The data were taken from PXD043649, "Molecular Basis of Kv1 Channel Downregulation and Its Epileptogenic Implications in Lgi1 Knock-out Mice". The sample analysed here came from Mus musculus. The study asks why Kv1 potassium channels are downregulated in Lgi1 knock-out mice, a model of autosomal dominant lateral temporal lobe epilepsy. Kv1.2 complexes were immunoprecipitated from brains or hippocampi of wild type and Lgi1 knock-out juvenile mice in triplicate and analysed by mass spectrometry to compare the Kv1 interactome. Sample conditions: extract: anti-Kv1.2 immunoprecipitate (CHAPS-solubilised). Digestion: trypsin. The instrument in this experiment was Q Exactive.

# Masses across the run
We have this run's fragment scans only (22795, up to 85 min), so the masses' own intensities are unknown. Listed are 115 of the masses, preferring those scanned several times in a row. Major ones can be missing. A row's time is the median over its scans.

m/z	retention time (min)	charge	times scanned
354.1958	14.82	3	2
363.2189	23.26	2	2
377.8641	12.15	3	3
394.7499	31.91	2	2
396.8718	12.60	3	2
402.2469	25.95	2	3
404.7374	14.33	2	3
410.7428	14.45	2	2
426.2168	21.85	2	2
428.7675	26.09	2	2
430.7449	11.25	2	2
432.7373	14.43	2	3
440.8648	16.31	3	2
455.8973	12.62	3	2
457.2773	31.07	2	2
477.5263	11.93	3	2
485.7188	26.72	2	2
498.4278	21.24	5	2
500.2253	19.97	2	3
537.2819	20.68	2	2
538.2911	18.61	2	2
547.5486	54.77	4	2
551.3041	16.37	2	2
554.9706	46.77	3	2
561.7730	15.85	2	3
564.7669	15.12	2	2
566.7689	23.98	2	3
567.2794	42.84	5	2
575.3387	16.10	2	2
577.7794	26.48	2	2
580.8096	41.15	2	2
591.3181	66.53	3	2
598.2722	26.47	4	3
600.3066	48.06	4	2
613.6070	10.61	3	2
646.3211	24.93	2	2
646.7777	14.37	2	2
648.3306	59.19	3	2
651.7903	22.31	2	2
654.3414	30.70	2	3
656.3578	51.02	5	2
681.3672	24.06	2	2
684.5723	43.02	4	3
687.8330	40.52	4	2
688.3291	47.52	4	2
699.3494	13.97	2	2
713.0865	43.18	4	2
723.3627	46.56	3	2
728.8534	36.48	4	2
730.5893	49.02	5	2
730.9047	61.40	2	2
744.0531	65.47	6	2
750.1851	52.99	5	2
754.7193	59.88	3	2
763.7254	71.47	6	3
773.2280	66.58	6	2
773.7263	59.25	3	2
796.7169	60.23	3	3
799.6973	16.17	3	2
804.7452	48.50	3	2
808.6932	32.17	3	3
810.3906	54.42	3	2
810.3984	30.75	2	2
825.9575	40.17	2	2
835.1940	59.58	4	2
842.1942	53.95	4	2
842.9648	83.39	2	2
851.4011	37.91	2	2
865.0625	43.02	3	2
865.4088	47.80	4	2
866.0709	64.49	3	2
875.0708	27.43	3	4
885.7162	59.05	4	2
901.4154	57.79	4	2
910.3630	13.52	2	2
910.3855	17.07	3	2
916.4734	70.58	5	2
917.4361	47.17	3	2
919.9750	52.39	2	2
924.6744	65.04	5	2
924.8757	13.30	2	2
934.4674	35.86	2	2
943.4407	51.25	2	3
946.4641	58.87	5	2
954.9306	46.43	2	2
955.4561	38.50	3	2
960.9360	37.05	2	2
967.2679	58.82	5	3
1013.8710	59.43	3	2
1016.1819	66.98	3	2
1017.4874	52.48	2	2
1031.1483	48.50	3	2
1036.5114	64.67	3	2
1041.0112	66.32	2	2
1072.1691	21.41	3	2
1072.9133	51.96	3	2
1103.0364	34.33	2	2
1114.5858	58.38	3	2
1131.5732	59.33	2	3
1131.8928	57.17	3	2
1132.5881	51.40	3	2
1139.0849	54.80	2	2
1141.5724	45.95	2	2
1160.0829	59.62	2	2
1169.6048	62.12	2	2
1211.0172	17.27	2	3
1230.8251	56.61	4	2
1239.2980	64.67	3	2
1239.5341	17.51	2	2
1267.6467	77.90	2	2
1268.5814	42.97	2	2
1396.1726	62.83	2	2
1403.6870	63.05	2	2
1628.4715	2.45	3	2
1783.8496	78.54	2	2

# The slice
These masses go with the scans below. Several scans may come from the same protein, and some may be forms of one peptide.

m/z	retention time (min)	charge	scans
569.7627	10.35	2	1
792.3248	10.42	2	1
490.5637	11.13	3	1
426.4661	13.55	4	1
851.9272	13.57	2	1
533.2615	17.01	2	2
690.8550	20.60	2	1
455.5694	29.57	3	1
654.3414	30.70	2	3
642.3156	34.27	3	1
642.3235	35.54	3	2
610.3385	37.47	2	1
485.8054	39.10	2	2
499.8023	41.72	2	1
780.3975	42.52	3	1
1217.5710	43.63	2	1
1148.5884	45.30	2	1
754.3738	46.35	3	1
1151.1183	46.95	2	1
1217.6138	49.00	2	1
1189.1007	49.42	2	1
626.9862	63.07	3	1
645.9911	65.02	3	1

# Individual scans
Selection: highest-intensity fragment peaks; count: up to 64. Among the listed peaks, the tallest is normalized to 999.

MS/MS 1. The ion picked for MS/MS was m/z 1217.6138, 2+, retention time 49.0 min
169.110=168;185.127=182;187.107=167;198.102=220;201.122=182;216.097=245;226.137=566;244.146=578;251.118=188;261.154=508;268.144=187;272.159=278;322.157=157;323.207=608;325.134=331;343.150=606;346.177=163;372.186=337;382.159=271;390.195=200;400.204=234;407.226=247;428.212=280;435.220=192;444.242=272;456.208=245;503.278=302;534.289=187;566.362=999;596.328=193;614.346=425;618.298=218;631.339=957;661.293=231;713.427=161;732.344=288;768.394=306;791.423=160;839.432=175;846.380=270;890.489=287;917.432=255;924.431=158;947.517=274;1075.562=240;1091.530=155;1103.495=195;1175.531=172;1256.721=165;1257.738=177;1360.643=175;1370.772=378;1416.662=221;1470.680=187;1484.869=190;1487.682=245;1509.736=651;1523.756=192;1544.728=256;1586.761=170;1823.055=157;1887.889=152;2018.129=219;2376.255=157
First choice: LASYLDKVQALEE[Carbamidomethyl]ANNDLENK, 0.45; alternatively LASYLD[Carbamidomethyl]KVQALEEANNDLENK, 0.15; alternatively LASYLDK[Carbamidomethyl]VQALEEANNDLENK, 0.05
These differ only in where the modification sits.
Protein: Keratin, type I cytoskeletal 9 (KRT9, P35527, Homo sapiens) (or a close relative), a common contaminant, if the peptide is right
Marked peaks (best match): 261.154 (y2); 372.186 (y3-H2O); 503.278 (y4); 732.344 (y6); 890.489 (b8); 272.159 (b3); 846.380 (y7); 1544.728 (y13); 917.432 (y8); 407.226 (a4); 1416.662 (y12); 618.298 (y5); 390.195 (y3); 1103.495 (y9); 435.220 (b4); 185.127 (b2); 791.423 (b7)

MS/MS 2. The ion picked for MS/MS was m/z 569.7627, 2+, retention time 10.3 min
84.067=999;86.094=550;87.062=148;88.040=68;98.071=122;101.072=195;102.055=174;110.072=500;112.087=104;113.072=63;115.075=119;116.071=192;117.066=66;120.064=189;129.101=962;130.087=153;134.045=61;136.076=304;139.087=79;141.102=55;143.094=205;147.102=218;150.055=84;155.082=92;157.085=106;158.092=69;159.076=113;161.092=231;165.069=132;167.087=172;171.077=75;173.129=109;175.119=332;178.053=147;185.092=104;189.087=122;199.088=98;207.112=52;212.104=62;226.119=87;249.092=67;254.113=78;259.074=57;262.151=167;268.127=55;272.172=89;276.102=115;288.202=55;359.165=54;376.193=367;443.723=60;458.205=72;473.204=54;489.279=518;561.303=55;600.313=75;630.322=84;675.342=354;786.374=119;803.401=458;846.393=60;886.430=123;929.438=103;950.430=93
First choice: STM[Oxidation]QE[Carbamidomethyl]LNSR, 0.90
Protein: Keratin, type I cytoskeletal 9 (KRT9, P35527, Homo sapiens) (or a close relative), a common contaminant
Marked peaks: 489.279 (y4); 803.401 (y6); 376.193 (y3); 675.342 (y5); 175.119 (y1); 161.092 (a2); 101.072 (imm. Q); 262.151 (y2); 189.087 (b2); 786.374 (y6-NH3); 112.087 (imm. R-NH3); 950.430 (y7); 171.077 (b2-H2O); 158.092 (y1-NH3); 359.165 (y3-NH3)

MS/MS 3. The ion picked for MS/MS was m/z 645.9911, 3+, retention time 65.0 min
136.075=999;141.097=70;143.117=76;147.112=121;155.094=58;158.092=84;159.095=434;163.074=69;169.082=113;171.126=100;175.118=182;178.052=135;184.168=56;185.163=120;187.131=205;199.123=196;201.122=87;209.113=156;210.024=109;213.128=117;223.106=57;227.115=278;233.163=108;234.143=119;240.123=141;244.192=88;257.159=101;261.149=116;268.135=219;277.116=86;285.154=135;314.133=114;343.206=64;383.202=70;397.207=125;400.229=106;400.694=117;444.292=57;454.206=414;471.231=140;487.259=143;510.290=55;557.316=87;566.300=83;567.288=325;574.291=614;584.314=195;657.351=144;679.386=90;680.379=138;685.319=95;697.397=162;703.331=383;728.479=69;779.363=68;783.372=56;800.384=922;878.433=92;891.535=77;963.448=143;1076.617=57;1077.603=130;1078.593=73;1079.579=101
First choice: [Carbamidomethyl]-QVWLLFEYPESSGPAR, 0.60
Protein: Potassium voltage-gated channel subfamily A member 1 (Kcna1, P16388) (or a close relative), if the peptide is right
Marked peaks: 136.075 (imm. Y); 800.384 (y8); 574.291 (y6); 454.206 (b3-NH3); 703.331 (y7); 567.288 (b4-NH3); 584.314 (b4); 175.118 (y1); 697.397 (b5); 487.259 (y5); 963.448 (y9); 471.231 (b3); 285.154 (b2); 400.694 (y8++); 314.133 (internal PES); 400.229 (y4); 257.159 (a2); 685.319 (y7-H2O); 679.386 (b5-H2O); 277.116 (internal FE); 158.092 (a1); 566.300 (b4-H2O); 383.202 (y4-NH3); 343.206 (y3)

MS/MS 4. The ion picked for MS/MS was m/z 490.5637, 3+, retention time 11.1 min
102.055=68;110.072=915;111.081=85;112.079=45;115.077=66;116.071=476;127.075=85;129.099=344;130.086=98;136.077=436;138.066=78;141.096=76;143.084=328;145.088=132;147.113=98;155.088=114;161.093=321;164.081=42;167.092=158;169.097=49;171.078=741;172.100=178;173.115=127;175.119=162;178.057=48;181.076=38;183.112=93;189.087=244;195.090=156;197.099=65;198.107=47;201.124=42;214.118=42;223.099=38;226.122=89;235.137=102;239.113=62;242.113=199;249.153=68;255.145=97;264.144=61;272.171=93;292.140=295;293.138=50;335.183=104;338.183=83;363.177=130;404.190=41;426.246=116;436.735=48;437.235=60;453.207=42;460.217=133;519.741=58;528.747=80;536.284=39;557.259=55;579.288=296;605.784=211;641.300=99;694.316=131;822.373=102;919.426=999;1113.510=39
First choice: STAPGHPQDGSYPR, 0.99
Protein: Potassium voltage-gated channel subfamily A member 1 (Kcna1, P16388)
Marked peaks: 919.426 (y8); 110.072 (imm. H); 171.078 (b2-H2O); 136.077 (imm. Y); 161.093 (a2); 579.288 (y5); 292.140 (internal PGH); 189.087 (b2); 605.784 (y11++); 242.113 (b3-H2O); 175.119 (y1); 460.217 (y8++); 694.316 (y6); 363.177 (internal HPQ); 822.373 (y7); 641.300 (y12++); 255.145 (y2-NH3); 272.171 (y2); 528.747 (y9++); 519.741 (y9-H2O++); 557.259 (y10++); 169.097 (internal AP); 404.190 (y11+++); 1113.510 (y10)

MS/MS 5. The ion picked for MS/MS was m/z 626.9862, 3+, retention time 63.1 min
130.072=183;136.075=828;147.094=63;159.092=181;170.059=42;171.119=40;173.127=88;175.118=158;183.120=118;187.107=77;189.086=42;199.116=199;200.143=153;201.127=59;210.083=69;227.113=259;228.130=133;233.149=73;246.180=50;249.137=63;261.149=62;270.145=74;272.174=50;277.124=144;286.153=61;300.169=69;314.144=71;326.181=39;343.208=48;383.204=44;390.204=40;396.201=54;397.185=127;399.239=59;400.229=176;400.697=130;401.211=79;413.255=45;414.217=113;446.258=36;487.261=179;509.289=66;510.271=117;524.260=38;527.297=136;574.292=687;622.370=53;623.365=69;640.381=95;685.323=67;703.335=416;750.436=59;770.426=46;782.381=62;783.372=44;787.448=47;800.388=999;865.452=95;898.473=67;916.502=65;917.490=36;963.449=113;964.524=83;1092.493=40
First choice: QVWLLFEYPESSGPAR, 0.99
Protein: Potassium voltage-gated channel subfamily A member 1 (Kcna1, P16388) (or a close relative)
Marked peaks: 800.388 (y8); 136.075 (imm. Y); 574.292 (y6); 703.335 (y7); 159.092 (imm. W); 487.261 (y5); 400.229 (y4); 175.118 (y1); 527.297 (b4); 400.697 (y8++); 397.185 (b3-NH3); 510.271 (b4-NH3); 963.449 (y9); 414.217 (b3); 640.381 (b5); 300.169 (internal WL); 685.323 (y7-H2O); 898.473 (b7-H2O); 509.289 (b4-H2O); 782.381 (y8-H2O); 286.153 (internal VW); 399.239 (internal VWL); 396.201 (b3-H2O); 622.370 (b5-H2O); 272.174 (internal WL-CO); 343.208 (y3); 787.448 (b6); 770.426 (b6-NH3); 413.255 (internal WLL); 383.204 (y4-NH3); 1092.493 (y10); 390.204 (internal LFE); 326.181 (y3-NH3)

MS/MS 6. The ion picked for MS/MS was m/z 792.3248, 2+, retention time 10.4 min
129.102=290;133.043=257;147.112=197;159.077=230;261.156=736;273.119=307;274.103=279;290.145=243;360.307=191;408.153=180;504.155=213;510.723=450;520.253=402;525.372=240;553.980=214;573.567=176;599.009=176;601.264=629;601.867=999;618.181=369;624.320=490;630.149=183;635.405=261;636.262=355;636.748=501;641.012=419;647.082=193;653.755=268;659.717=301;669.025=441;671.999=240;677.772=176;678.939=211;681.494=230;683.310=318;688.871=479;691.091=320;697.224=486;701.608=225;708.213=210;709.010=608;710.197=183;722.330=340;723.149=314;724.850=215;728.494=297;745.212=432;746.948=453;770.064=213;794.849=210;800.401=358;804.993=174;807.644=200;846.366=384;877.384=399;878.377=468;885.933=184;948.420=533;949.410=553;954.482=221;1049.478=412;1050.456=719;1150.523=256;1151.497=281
First choice: TGN[Deamidated]C[Carbamidomethyl]TTADQNC[Carbamidomethyl]VNK, 0.50; alternatively TGNC[Carbamidomethyl]TTADQN[Deamidated]C[Carbamidomethyl]VNK, 0.35; alternatively TGNC[Carbamidomethyl]TTADQNC[Carbamidomethyl]VNK as its M+1 isotope, 0.05; alternatively TGNC[Carbamidomethyl]TTADQ[Deamidated]NC[Carbamidomethyl]VNK, 0.05
Protein: Potassium voltage-gated channel subfamily A member 1 (Kcna1, P16388)
Marked peaks (best match): 261.156 (y2); 948.420 (y8); 1049.478 (y9); 520.253 (y4); 877.384 (y7); 129.102 (y1-H2O); 274.103 (b3); 133.043 (imm. C(cam)); 1150.523 (y10); 159.077 (b2); 147.112 (y1)

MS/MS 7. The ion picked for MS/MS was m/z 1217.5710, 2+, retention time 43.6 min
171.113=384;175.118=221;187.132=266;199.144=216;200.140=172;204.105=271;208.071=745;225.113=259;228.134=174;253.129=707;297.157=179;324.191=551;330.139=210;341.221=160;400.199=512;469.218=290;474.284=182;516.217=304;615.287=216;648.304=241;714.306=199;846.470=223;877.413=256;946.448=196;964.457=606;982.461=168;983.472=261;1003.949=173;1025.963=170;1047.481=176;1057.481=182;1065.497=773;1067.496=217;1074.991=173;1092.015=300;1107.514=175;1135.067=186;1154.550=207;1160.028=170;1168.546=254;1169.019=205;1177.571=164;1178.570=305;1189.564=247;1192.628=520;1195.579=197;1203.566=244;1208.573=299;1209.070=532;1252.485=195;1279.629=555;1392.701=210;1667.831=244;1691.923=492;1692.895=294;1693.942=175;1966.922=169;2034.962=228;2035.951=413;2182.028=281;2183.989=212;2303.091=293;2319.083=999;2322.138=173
First choice: DC[Carbamidomethyl]TYNLSSTLTLTSTQYNSHK, 0.90
Marked peaks: 2319.083 (y20); 1065.497 (y9); 964.457 (y8); 1279.629 (y11); 1209.070 (parent-NH3++); 1178.570 (y10); 1208.573 (parent-H2O++); 877.413 (y7); 1667.831 (y15); 648.304 (y5); 1392.701 (y12); 946.448 (y8-H2O); 1047.481 (y9-H2O); 1160.028 (y20++)

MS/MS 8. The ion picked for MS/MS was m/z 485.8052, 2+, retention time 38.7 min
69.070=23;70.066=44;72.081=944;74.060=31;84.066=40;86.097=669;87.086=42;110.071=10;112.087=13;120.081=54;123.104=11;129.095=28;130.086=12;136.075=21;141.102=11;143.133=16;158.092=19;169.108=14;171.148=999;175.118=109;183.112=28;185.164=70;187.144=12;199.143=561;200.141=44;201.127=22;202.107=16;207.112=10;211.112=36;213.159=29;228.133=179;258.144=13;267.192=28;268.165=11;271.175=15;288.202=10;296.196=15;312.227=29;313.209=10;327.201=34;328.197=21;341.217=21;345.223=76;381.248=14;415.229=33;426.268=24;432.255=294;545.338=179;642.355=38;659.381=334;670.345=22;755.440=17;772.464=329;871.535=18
First choice: VVINISGLR, 0.99
Protein: Potassium voltage-gated channel subfamily A member 1 (Kcna1, P16388) (or a close relative)
Marked peaks: 171.148 (a2); 72.081 (imm. V); 86.097 (imm. L/I); 199.143 (b2); 659.381 (y6); 772.464 (y7); 432.255 (y4); 228.133 (internal IN); 545.338 (y5); 175.118 (y1); 345.223 (y3); 185.164 (internal VI-CO); 642.355 (y6-NH3); 327.201 (internal VIN); 415.229 (y4-NH3); 312.227 (b3); 213.159 (internal VI); 426.268 (b4); 341.217 (internal INI); 328.197 (y3-NH3); 158.092 (y1-NH3); 871.535 (y8); 755.440 (y7-NH3); 271.175 (y2-NH3); 112.087 (imm. R-NH3); 258.144 (internal ISG); 288.202 (y2)

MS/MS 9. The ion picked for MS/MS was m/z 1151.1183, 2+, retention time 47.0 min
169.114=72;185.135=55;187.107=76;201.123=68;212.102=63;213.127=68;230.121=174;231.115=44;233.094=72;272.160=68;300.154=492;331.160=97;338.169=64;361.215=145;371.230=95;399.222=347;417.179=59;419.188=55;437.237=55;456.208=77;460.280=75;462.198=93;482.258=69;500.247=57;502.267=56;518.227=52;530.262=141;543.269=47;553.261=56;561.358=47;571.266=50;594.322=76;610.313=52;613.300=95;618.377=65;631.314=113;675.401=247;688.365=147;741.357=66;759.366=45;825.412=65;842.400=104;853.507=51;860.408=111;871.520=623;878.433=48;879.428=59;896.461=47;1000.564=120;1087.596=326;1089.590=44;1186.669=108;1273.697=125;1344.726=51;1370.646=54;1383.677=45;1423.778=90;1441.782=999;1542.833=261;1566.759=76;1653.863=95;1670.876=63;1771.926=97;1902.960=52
First choice: ADIVMTQTPASVSEPVGGTVTIK, 0.90
Marked peaks: 1441.782 (y15); 871.520 (y9); 300.154 (b3); 399.222 (b4); 1087.596 (y11); 1542.833 (y16); 675.401 (y7); 530.262 (b5); 1273.697 (y13); 1000.564 (y10); 631.314 (b6); 860.408 (b8); 1186.669 (y12); 842.400 (b8-H2O); 331.160 (internal TQT); 1771.926 (y18); 1653.863 (y17-NH3); 613.300 (b6-H2O); 371.230 (a4); 462.198 (internal MTQT); 1423.778 (y15-H2O); 187.107 (internal SV); 233.094 (internal MT); 272.160 (a3); 201.123 (internal TV); 741.357 (b7-H2O); 618.377 (y6); 1670.876 (y17); 502.267 (a5); 1902.960 (y19); 1344.726 (y14); 853.507 (y9-H2O); 571.266 (internal PASVSE); 561.358 (y5); 759.366 (b7); 231.115 (internal VM)

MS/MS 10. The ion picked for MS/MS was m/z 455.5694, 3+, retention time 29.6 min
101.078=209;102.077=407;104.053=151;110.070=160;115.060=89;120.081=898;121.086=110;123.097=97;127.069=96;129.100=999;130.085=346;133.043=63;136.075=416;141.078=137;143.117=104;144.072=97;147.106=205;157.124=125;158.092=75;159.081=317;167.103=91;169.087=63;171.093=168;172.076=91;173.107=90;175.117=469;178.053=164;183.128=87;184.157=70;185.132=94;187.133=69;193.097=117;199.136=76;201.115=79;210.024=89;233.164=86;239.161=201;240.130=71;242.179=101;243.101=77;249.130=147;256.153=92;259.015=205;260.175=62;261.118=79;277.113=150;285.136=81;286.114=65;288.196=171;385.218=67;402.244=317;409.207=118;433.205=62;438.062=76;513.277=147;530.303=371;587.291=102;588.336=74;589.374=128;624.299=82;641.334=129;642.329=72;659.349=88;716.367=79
First choice: [Carbamidomethyl]-IKFEMEQNLR, 0.25; alternatively IKFE[Carbamidomethyl]MEQNLR, 0.05
These differ only in where the modification sits.
Protein: Keratin, type I cytoskeletal 9 (KRT9, P35527, Homo sapiens) (or a close relative), a common contaminant, if the peptide is right
Marked peaks (best match): 120.081 (imm. F); 175.117 (y1); 530.303 (y4); 402.244 (y3); 104.053 (imm. M); 513.277 (y4-NH3); 641.334 (y5-H2O); 409.207 (b6-H2O++); 143.117 (a1); 587.291 (b9-NH3++); 659.349 (y5); 158.092 (y1-NH3); 642.329 (y5-NH3); 385.218 (y3-NH3)

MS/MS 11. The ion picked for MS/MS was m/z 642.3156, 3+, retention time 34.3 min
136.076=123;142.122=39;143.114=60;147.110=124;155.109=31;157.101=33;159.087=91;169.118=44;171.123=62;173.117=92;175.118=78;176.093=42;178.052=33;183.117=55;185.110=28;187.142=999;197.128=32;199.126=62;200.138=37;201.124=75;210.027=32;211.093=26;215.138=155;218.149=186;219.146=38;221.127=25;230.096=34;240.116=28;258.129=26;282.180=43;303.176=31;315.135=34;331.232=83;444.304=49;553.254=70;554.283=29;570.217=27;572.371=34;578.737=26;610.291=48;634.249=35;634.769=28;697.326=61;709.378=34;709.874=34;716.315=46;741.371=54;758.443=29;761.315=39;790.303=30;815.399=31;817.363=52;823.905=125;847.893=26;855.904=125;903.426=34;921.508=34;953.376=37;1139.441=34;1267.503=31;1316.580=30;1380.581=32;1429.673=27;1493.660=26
First choice: TLNDM[Oxidation]RQEYE[Carbamidomethyl]QLIAK, 0.85
Protein: Keratin, type I cytoskeletal 9 (KRT9, P35527, Homo sapiens) (or a close relative), a common contaminant
Marked peaks: 187.142 (a2); 218.149 (y2); 215.138 (b2); 823.905 (y13-CH4SO++); 855.904 (y13++); 147.110 (y1); 136.076 (imm. Y); 331.232 (y3); 201.124 (y2-NH3); 741.371 (y11++); 200.138 (y2-H2O); 921.508 (y7); 572.371 (y5); 197.128 (b2-H2O); 758.443 (y6)

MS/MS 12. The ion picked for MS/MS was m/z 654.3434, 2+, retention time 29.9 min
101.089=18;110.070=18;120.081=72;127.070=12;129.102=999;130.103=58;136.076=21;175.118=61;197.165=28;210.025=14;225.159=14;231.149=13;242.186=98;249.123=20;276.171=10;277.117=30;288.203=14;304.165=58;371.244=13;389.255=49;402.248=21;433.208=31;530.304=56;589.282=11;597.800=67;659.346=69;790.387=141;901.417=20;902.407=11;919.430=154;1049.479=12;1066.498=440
First choice: IKFEMEQNLR, 0.99
Protein: Keratin, type I cytoskeletal 9 (KRT9, P35527, Homo sapiens) (or a close relative), a common contaminant
Marked peaks: 1066.498 (y8); 919.430 (y7); 790.387 (y6); 242.186 (b2); 120.081 (imm. F); 659.346 (y5); 597.800 (y9++); 175.118 (y1); 530.304 (y4); 389.255 (b3); 277.117 (internal FE); 402.248 (y3); 249.123 (internal FE-CO); 901.417 (y7-H2O); 225.159 (b2-NH3); 288.203 (y2); 371.244 (b3-H2O); 1049.479 (y8-NH3); 902.407 (y7-NH3); 589.282 (y9-NH3++); 276.171 (internal KF)

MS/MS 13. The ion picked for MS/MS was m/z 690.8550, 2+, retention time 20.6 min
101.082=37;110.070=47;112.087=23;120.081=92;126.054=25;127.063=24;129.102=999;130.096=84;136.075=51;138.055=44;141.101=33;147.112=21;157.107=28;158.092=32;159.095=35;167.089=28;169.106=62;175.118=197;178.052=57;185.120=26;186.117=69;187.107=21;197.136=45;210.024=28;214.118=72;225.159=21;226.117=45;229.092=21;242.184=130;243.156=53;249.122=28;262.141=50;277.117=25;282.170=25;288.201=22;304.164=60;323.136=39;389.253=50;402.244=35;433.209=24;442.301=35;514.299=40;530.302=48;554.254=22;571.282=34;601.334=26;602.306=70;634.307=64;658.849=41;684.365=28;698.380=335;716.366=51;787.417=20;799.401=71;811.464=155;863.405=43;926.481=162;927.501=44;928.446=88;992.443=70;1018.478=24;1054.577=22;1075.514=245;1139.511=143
Against scan 12, this peptide measures about 73.02 Da heavier. The peaks in common include scan 12's b2, b3, y1, y2, y3 and y4. Shifted by that mass, divided by the ion's charge: scan 12's y6 to 863.405, y7 to 992.443, y8 to 1139.511, y9++ to 634.307.
First choice: IKFEM[Oxidation]E[Carbamidomethyl]QNLR, 0.75
Protein: Keratin, type I cytoskeletal 9 (KRT9, P35527, Homo sapiens) (or a close relative), a common contaminant, if the peptide is right
Marked peaks: 1075.514 (y8-CH4SO); 175.118 (y1); 1139.511 (y8); 242.184 (b2); 120.081 (imm. F); 928.446 (y7-CH4SO); 799.401 (y6-CH4SO); 992.443 (y7); 602.306 (y9-CH4SO++); 634.307 (y9++); 716.366 (y5); 389.253 (b3); 530.302 (y4); 863.405 (y6); 658.849 (parent-CH4SO++); 402.244 (y3); 158.092 (y1-NH3); 157.107 (y1-H2O); 601.334 (b5-CH4SO); 112.087 (imm. R-NH3); 288.201 (y2); 225.159 (b2-NH3)

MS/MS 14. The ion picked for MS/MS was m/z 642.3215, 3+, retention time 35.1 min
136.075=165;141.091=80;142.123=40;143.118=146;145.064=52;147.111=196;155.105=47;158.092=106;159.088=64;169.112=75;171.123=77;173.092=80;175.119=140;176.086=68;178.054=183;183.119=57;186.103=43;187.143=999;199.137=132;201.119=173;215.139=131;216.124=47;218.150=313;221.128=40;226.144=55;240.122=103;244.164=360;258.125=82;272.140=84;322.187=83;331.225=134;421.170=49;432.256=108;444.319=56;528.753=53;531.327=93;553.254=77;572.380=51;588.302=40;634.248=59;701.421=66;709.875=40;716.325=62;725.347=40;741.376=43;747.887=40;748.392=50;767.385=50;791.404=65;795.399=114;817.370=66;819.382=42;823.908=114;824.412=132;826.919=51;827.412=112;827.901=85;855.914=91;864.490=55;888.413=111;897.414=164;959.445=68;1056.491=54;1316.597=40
The same precursor as scan 11. A modification may sit on another residue here, which would move the fragments between the two sites. Shared peaks include scan 11's b2, y1, y2, y5, y11++ and y13++.
First choice: TLNDM[Oxidation]RQE[Carbamidomethyl]YEQLIAK, 0.70
Protein: Keratin, type I cytoskeletal 9 (KRT9, P35527, Homo sapiens) (or a close relative), a common contaminant, if the peptide is right
Marked peaks: 187.143 (a2); 218.150 (y2); 147.111 (y1); 136.075 (imm. Y); 824.412 (y13-CH4SO++ M+1); 215.139 (b2); 823.908 (y13-CH4SO++); 855.914 (y13++); 701.421 (y6); 444.319 (y4); 864.490 (y7); 572.380 (y5); 421.170 (internal YEQ); 741.376 (y11++)

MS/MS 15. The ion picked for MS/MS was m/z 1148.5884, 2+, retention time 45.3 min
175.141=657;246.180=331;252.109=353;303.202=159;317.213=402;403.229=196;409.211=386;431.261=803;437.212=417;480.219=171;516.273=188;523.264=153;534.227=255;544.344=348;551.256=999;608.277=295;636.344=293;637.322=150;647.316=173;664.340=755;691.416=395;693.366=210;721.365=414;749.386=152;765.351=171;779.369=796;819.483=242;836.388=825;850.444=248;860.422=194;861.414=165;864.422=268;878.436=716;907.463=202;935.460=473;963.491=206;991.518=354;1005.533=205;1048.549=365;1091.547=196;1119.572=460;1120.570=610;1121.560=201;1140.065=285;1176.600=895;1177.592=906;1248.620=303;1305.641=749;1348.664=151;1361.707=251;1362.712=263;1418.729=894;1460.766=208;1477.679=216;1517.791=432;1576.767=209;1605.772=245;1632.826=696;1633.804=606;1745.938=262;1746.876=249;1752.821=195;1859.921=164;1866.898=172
First choice: NKDGHINVQELGD[Carbamidomethyl]VM[Oxidation]KQLGK, 0.20; alternatively NKDGHINVQE[Carbamidomethyl]LGDVM[Oxidation]KQLGK, 0.15
These differ only in where the modification sits.
Protein: Calm5 protein (Calm5, B9EI00), if the peptide is right
Marked peaks (best match): 1418.729 (y12); 779.369 (b7); 1305.641 (b12); 878.436 (b8); 1517.791 (y13); 317.213 (y3); 1048.549 (y9); 991.518 (y8); 1248.620 (b11); 1140.065 (parent-NH3++); 534.227 (b5-H2O); 850.444 (a8); 819.483 (y7); 1477.679 (b13); 1576.767 (b14); 1091.547 (y19++); 860.422 (b8-H2O); 647.316 (b6-H2O); 861.414 (b8-NH3); 637.322 (y11-NH3++)

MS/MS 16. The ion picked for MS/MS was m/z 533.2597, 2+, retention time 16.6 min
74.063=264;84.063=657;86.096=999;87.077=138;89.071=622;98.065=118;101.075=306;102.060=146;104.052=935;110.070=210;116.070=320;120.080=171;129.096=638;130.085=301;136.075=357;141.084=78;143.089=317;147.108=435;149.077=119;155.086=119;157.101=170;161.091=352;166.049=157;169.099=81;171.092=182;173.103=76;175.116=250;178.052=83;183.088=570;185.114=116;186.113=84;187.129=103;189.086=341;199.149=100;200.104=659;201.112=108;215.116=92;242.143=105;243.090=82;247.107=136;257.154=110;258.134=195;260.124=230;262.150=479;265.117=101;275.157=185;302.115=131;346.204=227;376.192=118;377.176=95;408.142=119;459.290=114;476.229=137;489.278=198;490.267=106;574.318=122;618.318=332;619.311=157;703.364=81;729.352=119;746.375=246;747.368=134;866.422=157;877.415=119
Relative to scan 2, the neutral mass is about 73.01 Da lighter. Shared peaks include scan 2's b2, y1, y2, y3 and y4. Shifted by that mass: that scan's y7 to 877.415.
First choice: STMQELNSR, 0.90
Protein: Keratin, type I cytoskeletal 9 (KRT9, P35527, Homo sapiens) (or a close relative), a common contaminant
Marked peaks: 86.096 (imm. L/I); 104.052 (imm. M); 262.150 (y2); 161.091 (a2); 189.086 (b2); 618.318 (y5); 175.116 (y1); 746.375 (y6); 489.278 (y4); 302.115 (b3-H2O); 877.415 (y7); 729.352 (y6-NH3); 376.192 (y3)

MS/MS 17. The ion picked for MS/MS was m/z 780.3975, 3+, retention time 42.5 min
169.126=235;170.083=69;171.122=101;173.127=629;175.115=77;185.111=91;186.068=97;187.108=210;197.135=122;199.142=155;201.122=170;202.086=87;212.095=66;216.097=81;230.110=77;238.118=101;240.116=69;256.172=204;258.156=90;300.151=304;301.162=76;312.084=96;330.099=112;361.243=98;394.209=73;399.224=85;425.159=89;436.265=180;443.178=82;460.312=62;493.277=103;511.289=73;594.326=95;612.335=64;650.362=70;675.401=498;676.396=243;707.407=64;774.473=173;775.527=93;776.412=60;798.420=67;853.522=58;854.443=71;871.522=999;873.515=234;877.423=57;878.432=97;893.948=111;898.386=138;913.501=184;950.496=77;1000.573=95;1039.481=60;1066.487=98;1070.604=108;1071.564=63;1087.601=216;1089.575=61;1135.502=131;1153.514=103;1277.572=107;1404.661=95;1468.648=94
First choice: unidentified

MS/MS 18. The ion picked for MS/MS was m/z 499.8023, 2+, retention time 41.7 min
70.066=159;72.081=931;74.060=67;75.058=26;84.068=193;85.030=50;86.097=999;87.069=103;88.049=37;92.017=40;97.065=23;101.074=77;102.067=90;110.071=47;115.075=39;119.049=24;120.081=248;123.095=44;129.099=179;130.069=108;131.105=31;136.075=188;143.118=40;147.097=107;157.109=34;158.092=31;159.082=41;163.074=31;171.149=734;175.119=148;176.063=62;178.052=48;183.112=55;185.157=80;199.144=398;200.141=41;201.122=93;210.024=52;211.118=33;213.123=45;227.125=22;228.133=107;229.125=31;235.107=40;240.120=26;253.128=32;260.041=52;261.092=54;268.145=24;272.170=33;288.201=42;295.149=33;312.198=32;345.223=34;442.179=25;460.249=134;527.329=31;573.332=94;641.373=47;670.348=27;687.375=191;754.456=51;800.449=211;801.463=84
Relative to scan 8, this peptide measures about 27.99 Da heavier. Recurring here: that scan's b2, y1, y2 and y3. Moved by the same mass: that scan's y4 to 460.249, y5 to 573.332, y6 to 687.375, y7 to 800.449.
First choice: VVINIS[Formyl]GLR, 0.90
Protein: Potassium voltage-gated channel subfamily A member 1 (Kcna1, P16388) (or a close relative)
Marked peaks: 86.097 (imm. L/I); 72.081 (imm. V); 171.149 (a2); 199.144 (b2); 800.449 (y7); 687.375 (y6); 175.119 (y1); 460.249 (y4); 228.133 (internal IN); 573.332 (y5); 288.201 (y2); 157.109 (y1-H2O); 345.223 (y3); 158.092 (y1-NH3); 670.348 (y6-NH3)

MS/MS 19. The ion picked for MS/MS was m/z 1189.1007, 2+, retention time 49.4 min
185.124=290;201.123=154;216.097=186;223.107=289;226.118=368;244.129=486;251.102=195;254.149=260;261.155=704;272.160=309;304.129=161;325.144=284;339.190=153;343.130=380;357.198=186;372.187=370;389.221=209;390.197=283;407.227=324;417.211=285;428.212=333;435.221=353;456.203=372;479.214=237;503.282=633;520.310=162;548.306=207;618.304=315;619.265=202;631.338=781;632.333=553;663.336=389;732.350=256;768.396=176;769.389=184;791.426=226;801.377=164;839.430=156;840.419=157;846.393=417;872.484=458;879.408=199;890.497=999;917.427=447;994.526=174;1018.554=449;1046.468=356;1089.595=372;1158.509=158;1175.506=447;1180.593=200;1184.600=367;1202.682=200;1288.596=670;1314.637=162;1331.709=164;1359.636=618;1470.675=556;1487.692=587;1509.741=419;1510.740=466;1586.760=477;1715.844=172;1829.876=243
First choice: LASYLDKVQALEEANNDLENK, 0.99
Protein: Keratin, type I cytoskeletal 9 (KRT9, P35527, Homo sapiens) (or a close relative), a common contaminant
Marked peaks: 890.497 (b8); 261.155 (y2); 1288.596 (y11); 503.282 (y4); 1359.636 (y12); 1487.692 (y13); 1470.675 (y13-NH3); 244.129 (y2-NH3); 1586.760 (y14); 872.484 (b8-H2O); 1018.554 (b9); 917.427 (y8); 1175.506 (y10); 846.393 (y7); 663.336 (b6); 1089.595 (b10); 372.187 (y3-H2O); 1046.468 (y9); 435.221 (b4); 407.227 (a4); 618.304 (y5); 272.160 (b3); 223.107 (internal SY-CO); 417.211 (b4-H2O); 390.197 (y3); 254.149 (b3-H2O); 732.350 (y6); 1829.876 (y16); 479.214 (internal SYLD); 791.426 (b7); 548.306 (b5); 1180.593 (parent-NH3++); 1202.682 (b11); 251.102 (internal SY); 1331.709 (b12); 520.310 (a5)

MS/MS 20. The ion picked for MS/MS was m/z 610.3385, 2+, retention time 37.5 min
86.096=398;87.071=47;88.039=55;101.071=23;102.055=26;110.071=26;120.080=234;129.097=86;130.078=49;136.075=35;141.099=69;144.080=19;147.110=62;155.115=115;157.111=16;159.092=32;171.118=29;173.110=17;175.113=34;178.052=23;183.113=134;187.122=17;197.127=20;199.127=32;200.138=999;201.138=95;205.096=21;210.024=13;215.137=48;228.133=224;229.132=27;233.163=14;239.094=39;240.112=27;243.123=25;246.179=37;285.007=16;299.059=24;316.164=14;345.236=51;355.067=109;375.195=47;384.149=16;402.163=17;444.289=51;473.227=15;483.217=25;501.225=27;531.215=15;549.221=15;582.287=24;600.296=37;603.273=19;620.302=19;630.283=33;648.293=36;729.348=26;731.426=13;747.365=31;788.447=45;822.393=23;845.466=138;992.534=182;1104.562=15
First choice: RAFGGGTEVVVK, 0.65
Marked peaks: 120.080 (imm. F); 992.534 (y10); 845.466 (y9); 147.110 (y1); 788.447 (y8); 246.179 (y2); 102.055 (imm. E); 731.426 (y7)

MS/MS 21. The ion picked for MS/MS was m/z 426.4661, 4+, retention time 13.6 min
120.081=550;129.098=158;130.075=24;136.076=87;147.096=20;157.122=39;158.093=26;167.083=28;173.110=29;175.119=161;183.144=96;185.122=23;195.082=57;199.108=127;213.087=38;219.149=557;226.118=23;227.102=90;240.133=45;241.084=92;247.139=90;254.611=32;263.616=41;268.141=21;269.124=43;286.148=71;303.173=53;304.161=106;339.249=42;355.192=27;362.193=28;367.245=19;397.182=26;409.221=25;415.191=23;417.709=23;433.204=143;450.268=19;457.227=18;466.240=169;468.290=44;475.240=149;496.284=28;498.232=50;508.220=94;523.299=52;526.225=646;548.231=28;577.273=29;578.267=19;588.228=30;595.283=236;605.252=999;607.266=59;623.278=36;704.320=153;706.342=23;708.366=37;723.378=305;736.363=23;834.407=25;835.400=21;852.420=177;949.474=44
First choice: EEERPLPEKEYQR, 0.98
Protein: Potassium voltage-gated channel subfamily A member 1 (Kcna1, P16388)
Marked peaks: 526.225 (b4-H2O); 723.378 (y5); 595.283 (y4); 852.420 (y6); 466.240 (y3); 175.119 (y1); 475.240 (y7++); 241.084 (b2-H2O); 136.076 (imm. Y); 286.148 (y2-NH3); 949.474 (y7); 263.616 (b4-H2O++); 623.278 (b5-H2O); 577.273 (y4-H2O); 496.284 (internal ERPL); 362.193 (y5++); 158.093 (y1-NH3); 397.182 (internal EER-H2O); 415.191 (internal EER); 736.363 (b6-H2O); 835.400 (y6-NH3); 367.245 (internal RPL)

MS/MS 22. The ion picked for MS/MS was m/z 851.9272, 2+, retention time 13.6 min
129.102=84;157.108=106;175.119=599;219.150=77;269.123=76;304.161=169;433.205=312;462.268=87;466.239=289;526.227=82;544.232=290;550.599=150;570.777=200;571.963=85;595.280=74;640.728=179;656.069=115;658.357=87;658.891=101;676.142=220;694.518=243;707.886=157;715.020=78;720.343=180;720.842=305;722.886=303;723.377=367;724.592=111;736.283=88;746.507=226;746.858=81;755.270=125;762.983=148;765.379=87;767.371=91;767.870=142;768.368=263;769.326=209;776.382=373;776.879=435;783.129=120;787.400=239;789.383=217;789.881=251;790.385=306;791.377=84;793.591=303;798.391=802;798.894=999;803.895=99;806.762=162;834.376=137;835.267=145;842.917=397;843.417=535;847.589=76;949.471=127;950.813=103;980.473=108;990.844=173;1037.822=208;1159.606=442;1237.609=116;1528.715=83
The same neutral mass as scan 21, in a different charge state and at about the same time. Shared peaks include that scan's y1, y3, y4, y5 and y7.
First choice: EEERPLPEKEYQR, 0.99
Protein: Potassium voltage-gated channel subfamily A member 1 (Kcna1, P16388)
Marked peaks: 175.119 (y1); 843.417 (parent-NH3++); 1159.606 (y9); 842.917 (parent-H2O++); 723.377 (y5); 722.886 (y11++); 544.232 (b4); 466.239 (y3); 787.400 (y12++); 949.471 (y7); 1237.609 (b10); 980.473 (b8); 157.108 (y1-H2O); 658.357 (y10++); 1528.715 (b12); 526.227 (b4-H2O); 595.280 (y4)

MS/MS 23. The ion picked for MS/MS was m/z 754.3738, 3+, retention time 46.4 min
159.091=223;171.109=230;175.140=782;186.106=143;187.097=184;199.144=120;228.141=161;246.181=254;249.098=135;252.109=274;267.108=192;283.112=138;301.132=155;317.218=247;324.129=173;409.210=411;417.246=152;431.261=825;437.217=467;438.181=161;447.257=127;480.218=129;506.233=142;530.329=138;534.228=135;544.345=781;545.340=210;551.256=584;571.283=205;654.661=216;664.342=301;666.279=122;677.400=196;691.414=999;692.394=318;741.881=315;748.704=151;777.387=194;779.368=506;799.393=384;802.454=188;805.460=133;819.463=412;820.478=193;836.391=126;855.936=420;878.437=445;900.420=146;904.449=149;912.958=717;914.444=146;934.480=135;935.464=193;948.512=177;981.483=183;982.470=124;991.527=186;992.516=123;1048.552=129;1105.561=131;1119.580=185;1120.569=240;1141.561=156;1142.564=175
First choice: unassigned

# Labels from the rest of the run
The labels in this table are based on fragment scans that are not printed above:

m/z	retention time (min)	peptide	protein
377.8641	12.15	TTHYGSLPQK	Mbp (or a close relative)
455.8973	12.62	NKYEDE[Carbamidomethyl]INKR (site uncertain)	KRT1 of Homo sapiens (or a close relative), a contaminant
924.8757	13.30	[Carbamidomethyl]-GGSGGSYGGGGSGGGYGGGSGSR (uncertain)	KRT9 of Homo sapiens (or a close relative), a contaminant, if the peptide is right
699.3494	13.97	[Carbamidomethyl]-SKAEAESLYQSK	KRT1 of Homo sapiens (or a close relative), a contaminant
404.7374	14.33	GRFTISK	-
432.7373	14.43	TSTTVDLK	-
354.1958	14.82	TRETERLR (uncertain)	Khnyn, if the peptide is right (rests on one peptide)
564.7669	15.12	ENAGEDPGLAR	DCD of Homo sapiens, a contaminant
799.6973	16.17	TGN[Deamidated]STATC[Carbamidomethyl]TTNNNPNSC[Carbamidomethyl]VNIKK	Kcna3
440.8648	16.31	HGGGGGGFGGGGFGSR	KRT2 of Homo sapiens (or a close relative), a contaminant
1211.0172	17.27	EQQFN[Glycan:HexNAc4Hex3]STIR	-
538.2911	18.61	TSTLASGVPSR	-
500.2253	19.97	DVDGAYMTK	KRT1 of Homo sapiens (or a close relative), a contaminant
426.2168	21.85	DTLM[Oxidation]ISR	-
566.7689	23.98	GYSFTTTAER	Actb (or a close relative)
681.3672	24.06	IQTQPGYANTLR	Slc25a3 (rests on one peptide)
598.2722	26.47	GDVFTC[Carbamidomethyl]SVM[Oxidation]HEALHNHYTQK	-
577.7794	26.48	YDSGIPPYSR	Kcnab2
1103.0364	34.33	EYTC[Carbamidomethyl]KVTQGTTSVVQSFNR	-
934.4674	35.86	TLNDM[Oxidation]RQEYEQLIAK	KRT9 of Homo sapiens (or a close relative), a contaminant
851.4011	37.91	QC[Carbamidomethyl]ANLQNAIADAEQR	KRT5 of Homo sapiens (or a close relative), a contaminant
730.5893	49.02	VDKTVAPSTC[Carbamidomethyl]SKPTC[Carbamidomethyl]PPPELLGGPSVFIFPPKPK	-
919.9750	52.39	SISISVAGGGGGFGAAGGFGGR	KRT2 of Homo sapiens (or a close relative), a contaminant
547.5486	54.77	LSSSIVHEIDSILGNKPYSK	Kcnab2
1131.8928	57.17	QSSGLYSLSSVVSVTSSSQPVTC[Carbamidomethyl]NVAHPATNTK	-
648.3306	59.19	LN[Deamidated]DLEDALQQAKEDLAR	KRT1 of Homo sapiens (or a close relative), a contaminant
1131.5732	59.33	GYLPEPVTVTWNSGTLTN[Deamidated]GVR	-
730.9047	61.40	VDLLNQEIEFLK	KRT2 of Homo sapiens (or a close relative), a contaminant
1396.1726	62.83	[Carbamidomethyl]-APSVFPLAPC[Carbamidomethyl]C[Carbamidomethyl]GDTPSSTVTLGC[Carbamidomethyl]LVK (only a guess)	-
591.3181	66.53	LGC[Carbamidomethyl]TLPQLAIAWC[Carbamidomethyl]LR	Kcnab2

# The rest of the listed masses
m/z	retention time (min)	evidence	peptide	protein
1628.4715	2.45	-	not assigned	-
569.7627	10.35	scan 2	STM[Oxidation]QE[Carbamidomethyl]LNSR	KRT9 of Homo sapiens (or a close relative), a contaminant
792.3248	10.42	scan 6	TGN[Deamidated]C[Carbamidomethyl]TTADQNC[Carbamidomethyl]VNK (modification uncertain)	Kcna1
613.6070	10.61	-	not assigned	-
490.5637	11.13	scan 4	STAPGHPQDGSYPR	Kcna1
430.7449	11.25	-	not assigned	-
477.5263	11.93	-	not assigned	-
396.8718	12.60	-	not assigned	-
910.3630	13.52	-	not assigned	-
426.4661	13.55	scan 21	EEERPLPEKEYQR	Kcna1
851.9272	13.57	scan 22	EEERPLPEKEYQR	Kcna1
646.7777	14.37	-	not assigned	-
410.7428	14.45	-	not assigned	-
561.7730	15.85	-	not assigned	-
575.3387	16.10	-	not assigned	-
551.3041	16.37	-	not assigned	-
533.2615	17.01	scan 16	STMQELNSR	KRT9 of Homo sapiens (or a close relative), a contaminant
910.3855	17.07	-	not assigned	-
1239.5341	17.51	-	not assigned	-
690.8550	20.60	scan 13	IKFEM[Oxidation]E[Carbamidomethyl]QNLR (uncertain)	KRT9 of Homo sapiens (or a close relative), a contaminant, if the peptide is right
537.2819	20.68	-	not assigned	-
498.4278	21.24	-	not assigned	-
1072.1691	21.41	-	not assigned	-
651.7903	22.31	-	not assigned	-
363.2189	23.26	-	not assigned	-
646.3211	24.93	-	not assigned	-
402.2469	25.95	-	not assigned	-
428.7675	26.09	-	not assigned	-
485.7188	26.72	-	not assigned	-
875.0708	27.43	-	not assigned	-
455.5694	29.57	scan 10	[Carbamidomethyl]-IKFEMEQNLR (only a guess)	KRT9 of Homo sapiens (or a close relative), a contaminant, if the peptide is right
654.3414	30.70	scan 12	IKFEMEQNLR	KRT9 of Homo sapiens (or a close relative), a contaminant
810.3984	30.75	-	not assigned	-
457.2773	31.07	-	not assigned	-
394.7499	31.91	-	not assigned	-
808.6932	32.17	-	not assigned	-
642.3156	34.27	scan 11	TLNDM[Oxidation]RQEYE[Carbamidomethyl]QLIAK	KRT9 of Homo sapiens (or a close relative), a contaminant
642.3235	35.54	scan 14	TLNDM[Oxidation]RQE[Carbamidomethyl]YEQLIAK (uncertain)	KRT9 of Homo sapiens (or a close relative), a contaminant, if the peptide is right
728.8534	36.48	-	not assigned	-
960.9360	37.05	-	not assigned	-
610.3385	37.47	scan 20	RAFGGGTEVVVK (uncertain)	-
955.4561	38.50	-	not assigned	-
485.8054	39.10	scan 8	VVINISGLR	Kcna1 (or a close relative)
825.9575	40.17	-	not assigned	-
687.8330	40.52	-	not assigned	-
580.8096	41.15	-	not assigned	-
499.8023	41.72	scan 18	VVINIS[Formyl]GLR	Kcna1 (or a close relative)
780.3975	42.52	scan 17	not assigned	-
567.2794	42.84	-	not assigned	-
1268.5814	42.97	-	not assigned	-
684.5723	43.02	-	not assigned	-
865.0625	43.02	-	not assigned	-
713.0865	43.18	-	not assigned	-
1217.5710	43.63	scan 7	DC[Carbamidomethyl]TYNLSSTLTLTSTQYNSHK	-
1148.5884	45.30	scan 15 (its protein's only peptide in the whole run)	NKDGHINVQELGD[Carbamidomethyl]VM[Oxidation]KQLGK (only a guess)	Calm5, if the peptide is right (rests on one peptide)
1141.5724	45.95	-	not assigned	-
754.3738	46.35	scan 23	not assigned	-
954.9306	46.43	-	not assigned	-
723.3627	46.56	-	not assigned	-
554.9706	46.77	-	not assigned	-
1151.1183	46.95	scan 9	ADIVMTQTPASVSEPVGGTVTIK	-
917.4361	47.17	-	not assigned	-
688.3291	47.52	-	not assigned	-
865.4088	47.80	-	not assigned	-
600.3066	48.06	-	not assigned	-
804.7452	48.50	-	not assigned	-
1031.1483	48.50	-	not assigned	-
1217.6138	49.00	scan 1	LASYLDKVQALEE[Carbamidomethyl]ANNDLENK (only a guess)	KRT9 of Homo sapiens (or a close relative), a contaminant, if the peptide is right
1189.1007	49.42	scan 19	LASYLDKVQALEEANNDLENK	KRT9 of Homo sapiens (or a close relative), a contaminant
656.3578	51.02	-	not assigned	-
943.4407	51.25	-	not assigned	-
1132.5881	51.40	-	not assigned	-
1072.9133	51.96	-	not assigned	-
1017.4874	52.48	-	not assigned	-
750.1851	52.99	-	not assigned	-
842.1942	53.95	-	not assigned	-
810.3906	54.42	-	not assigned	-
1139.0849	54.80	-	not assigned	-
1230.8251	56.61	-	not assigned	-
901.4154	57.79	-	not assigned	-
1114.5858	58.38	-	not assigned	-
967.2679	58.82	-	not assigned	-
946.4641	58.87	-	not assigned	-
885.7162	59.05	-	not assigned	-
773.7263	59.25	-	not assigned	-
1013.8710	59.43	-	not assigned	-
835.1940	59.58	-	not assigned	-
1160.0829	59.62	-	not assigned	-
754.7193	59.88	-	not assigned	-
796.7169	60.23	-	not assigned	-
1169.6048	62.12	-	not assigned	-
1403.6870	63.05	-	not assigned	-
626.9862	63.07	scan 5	QVWLLFEYPESSGPAR	Kcna1 (or a close relative)
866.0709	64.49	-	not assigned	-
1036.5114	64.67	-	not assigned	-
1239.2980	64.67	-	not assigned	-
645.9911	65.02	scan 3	[Carbamidomethyl]-QVWLLFEYPESSGPAR (uncertain)	Kcna1 (or a close relative), if the peptide is right
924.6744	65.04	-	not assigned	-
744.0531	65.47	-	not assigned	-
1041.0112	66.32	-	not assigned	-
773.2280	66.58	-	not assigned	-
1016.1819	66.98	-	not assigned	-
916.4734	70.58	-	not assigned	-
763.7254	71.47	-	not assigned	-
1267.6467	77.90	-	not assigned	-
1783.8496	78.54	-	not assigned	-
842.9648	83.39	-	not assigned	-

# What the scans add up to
- Scans 2, 11, 12, 16 and 19: 4 peptides of Keratin, type I cytoskeletal 9 (KRT9, P35527, Homo sapiens), a common contaminant. These scans cover residues 155-184, 241-250 and 322-336 of its 623 residues. Scans 1, 10, 13 and 14 may belong here too.
- Scans 4, 5, 6, 8, 18, 21 and 22: 5 peptides of Potassium voltage-gated channel subfamily A member 1 (Kcna1, P16388). These scans cover residues 13-26, 39-47, 139-167 and 475-488 of its 495 residues. 2 of the peptides could also come from a close relative. Scan 3 may belong here too.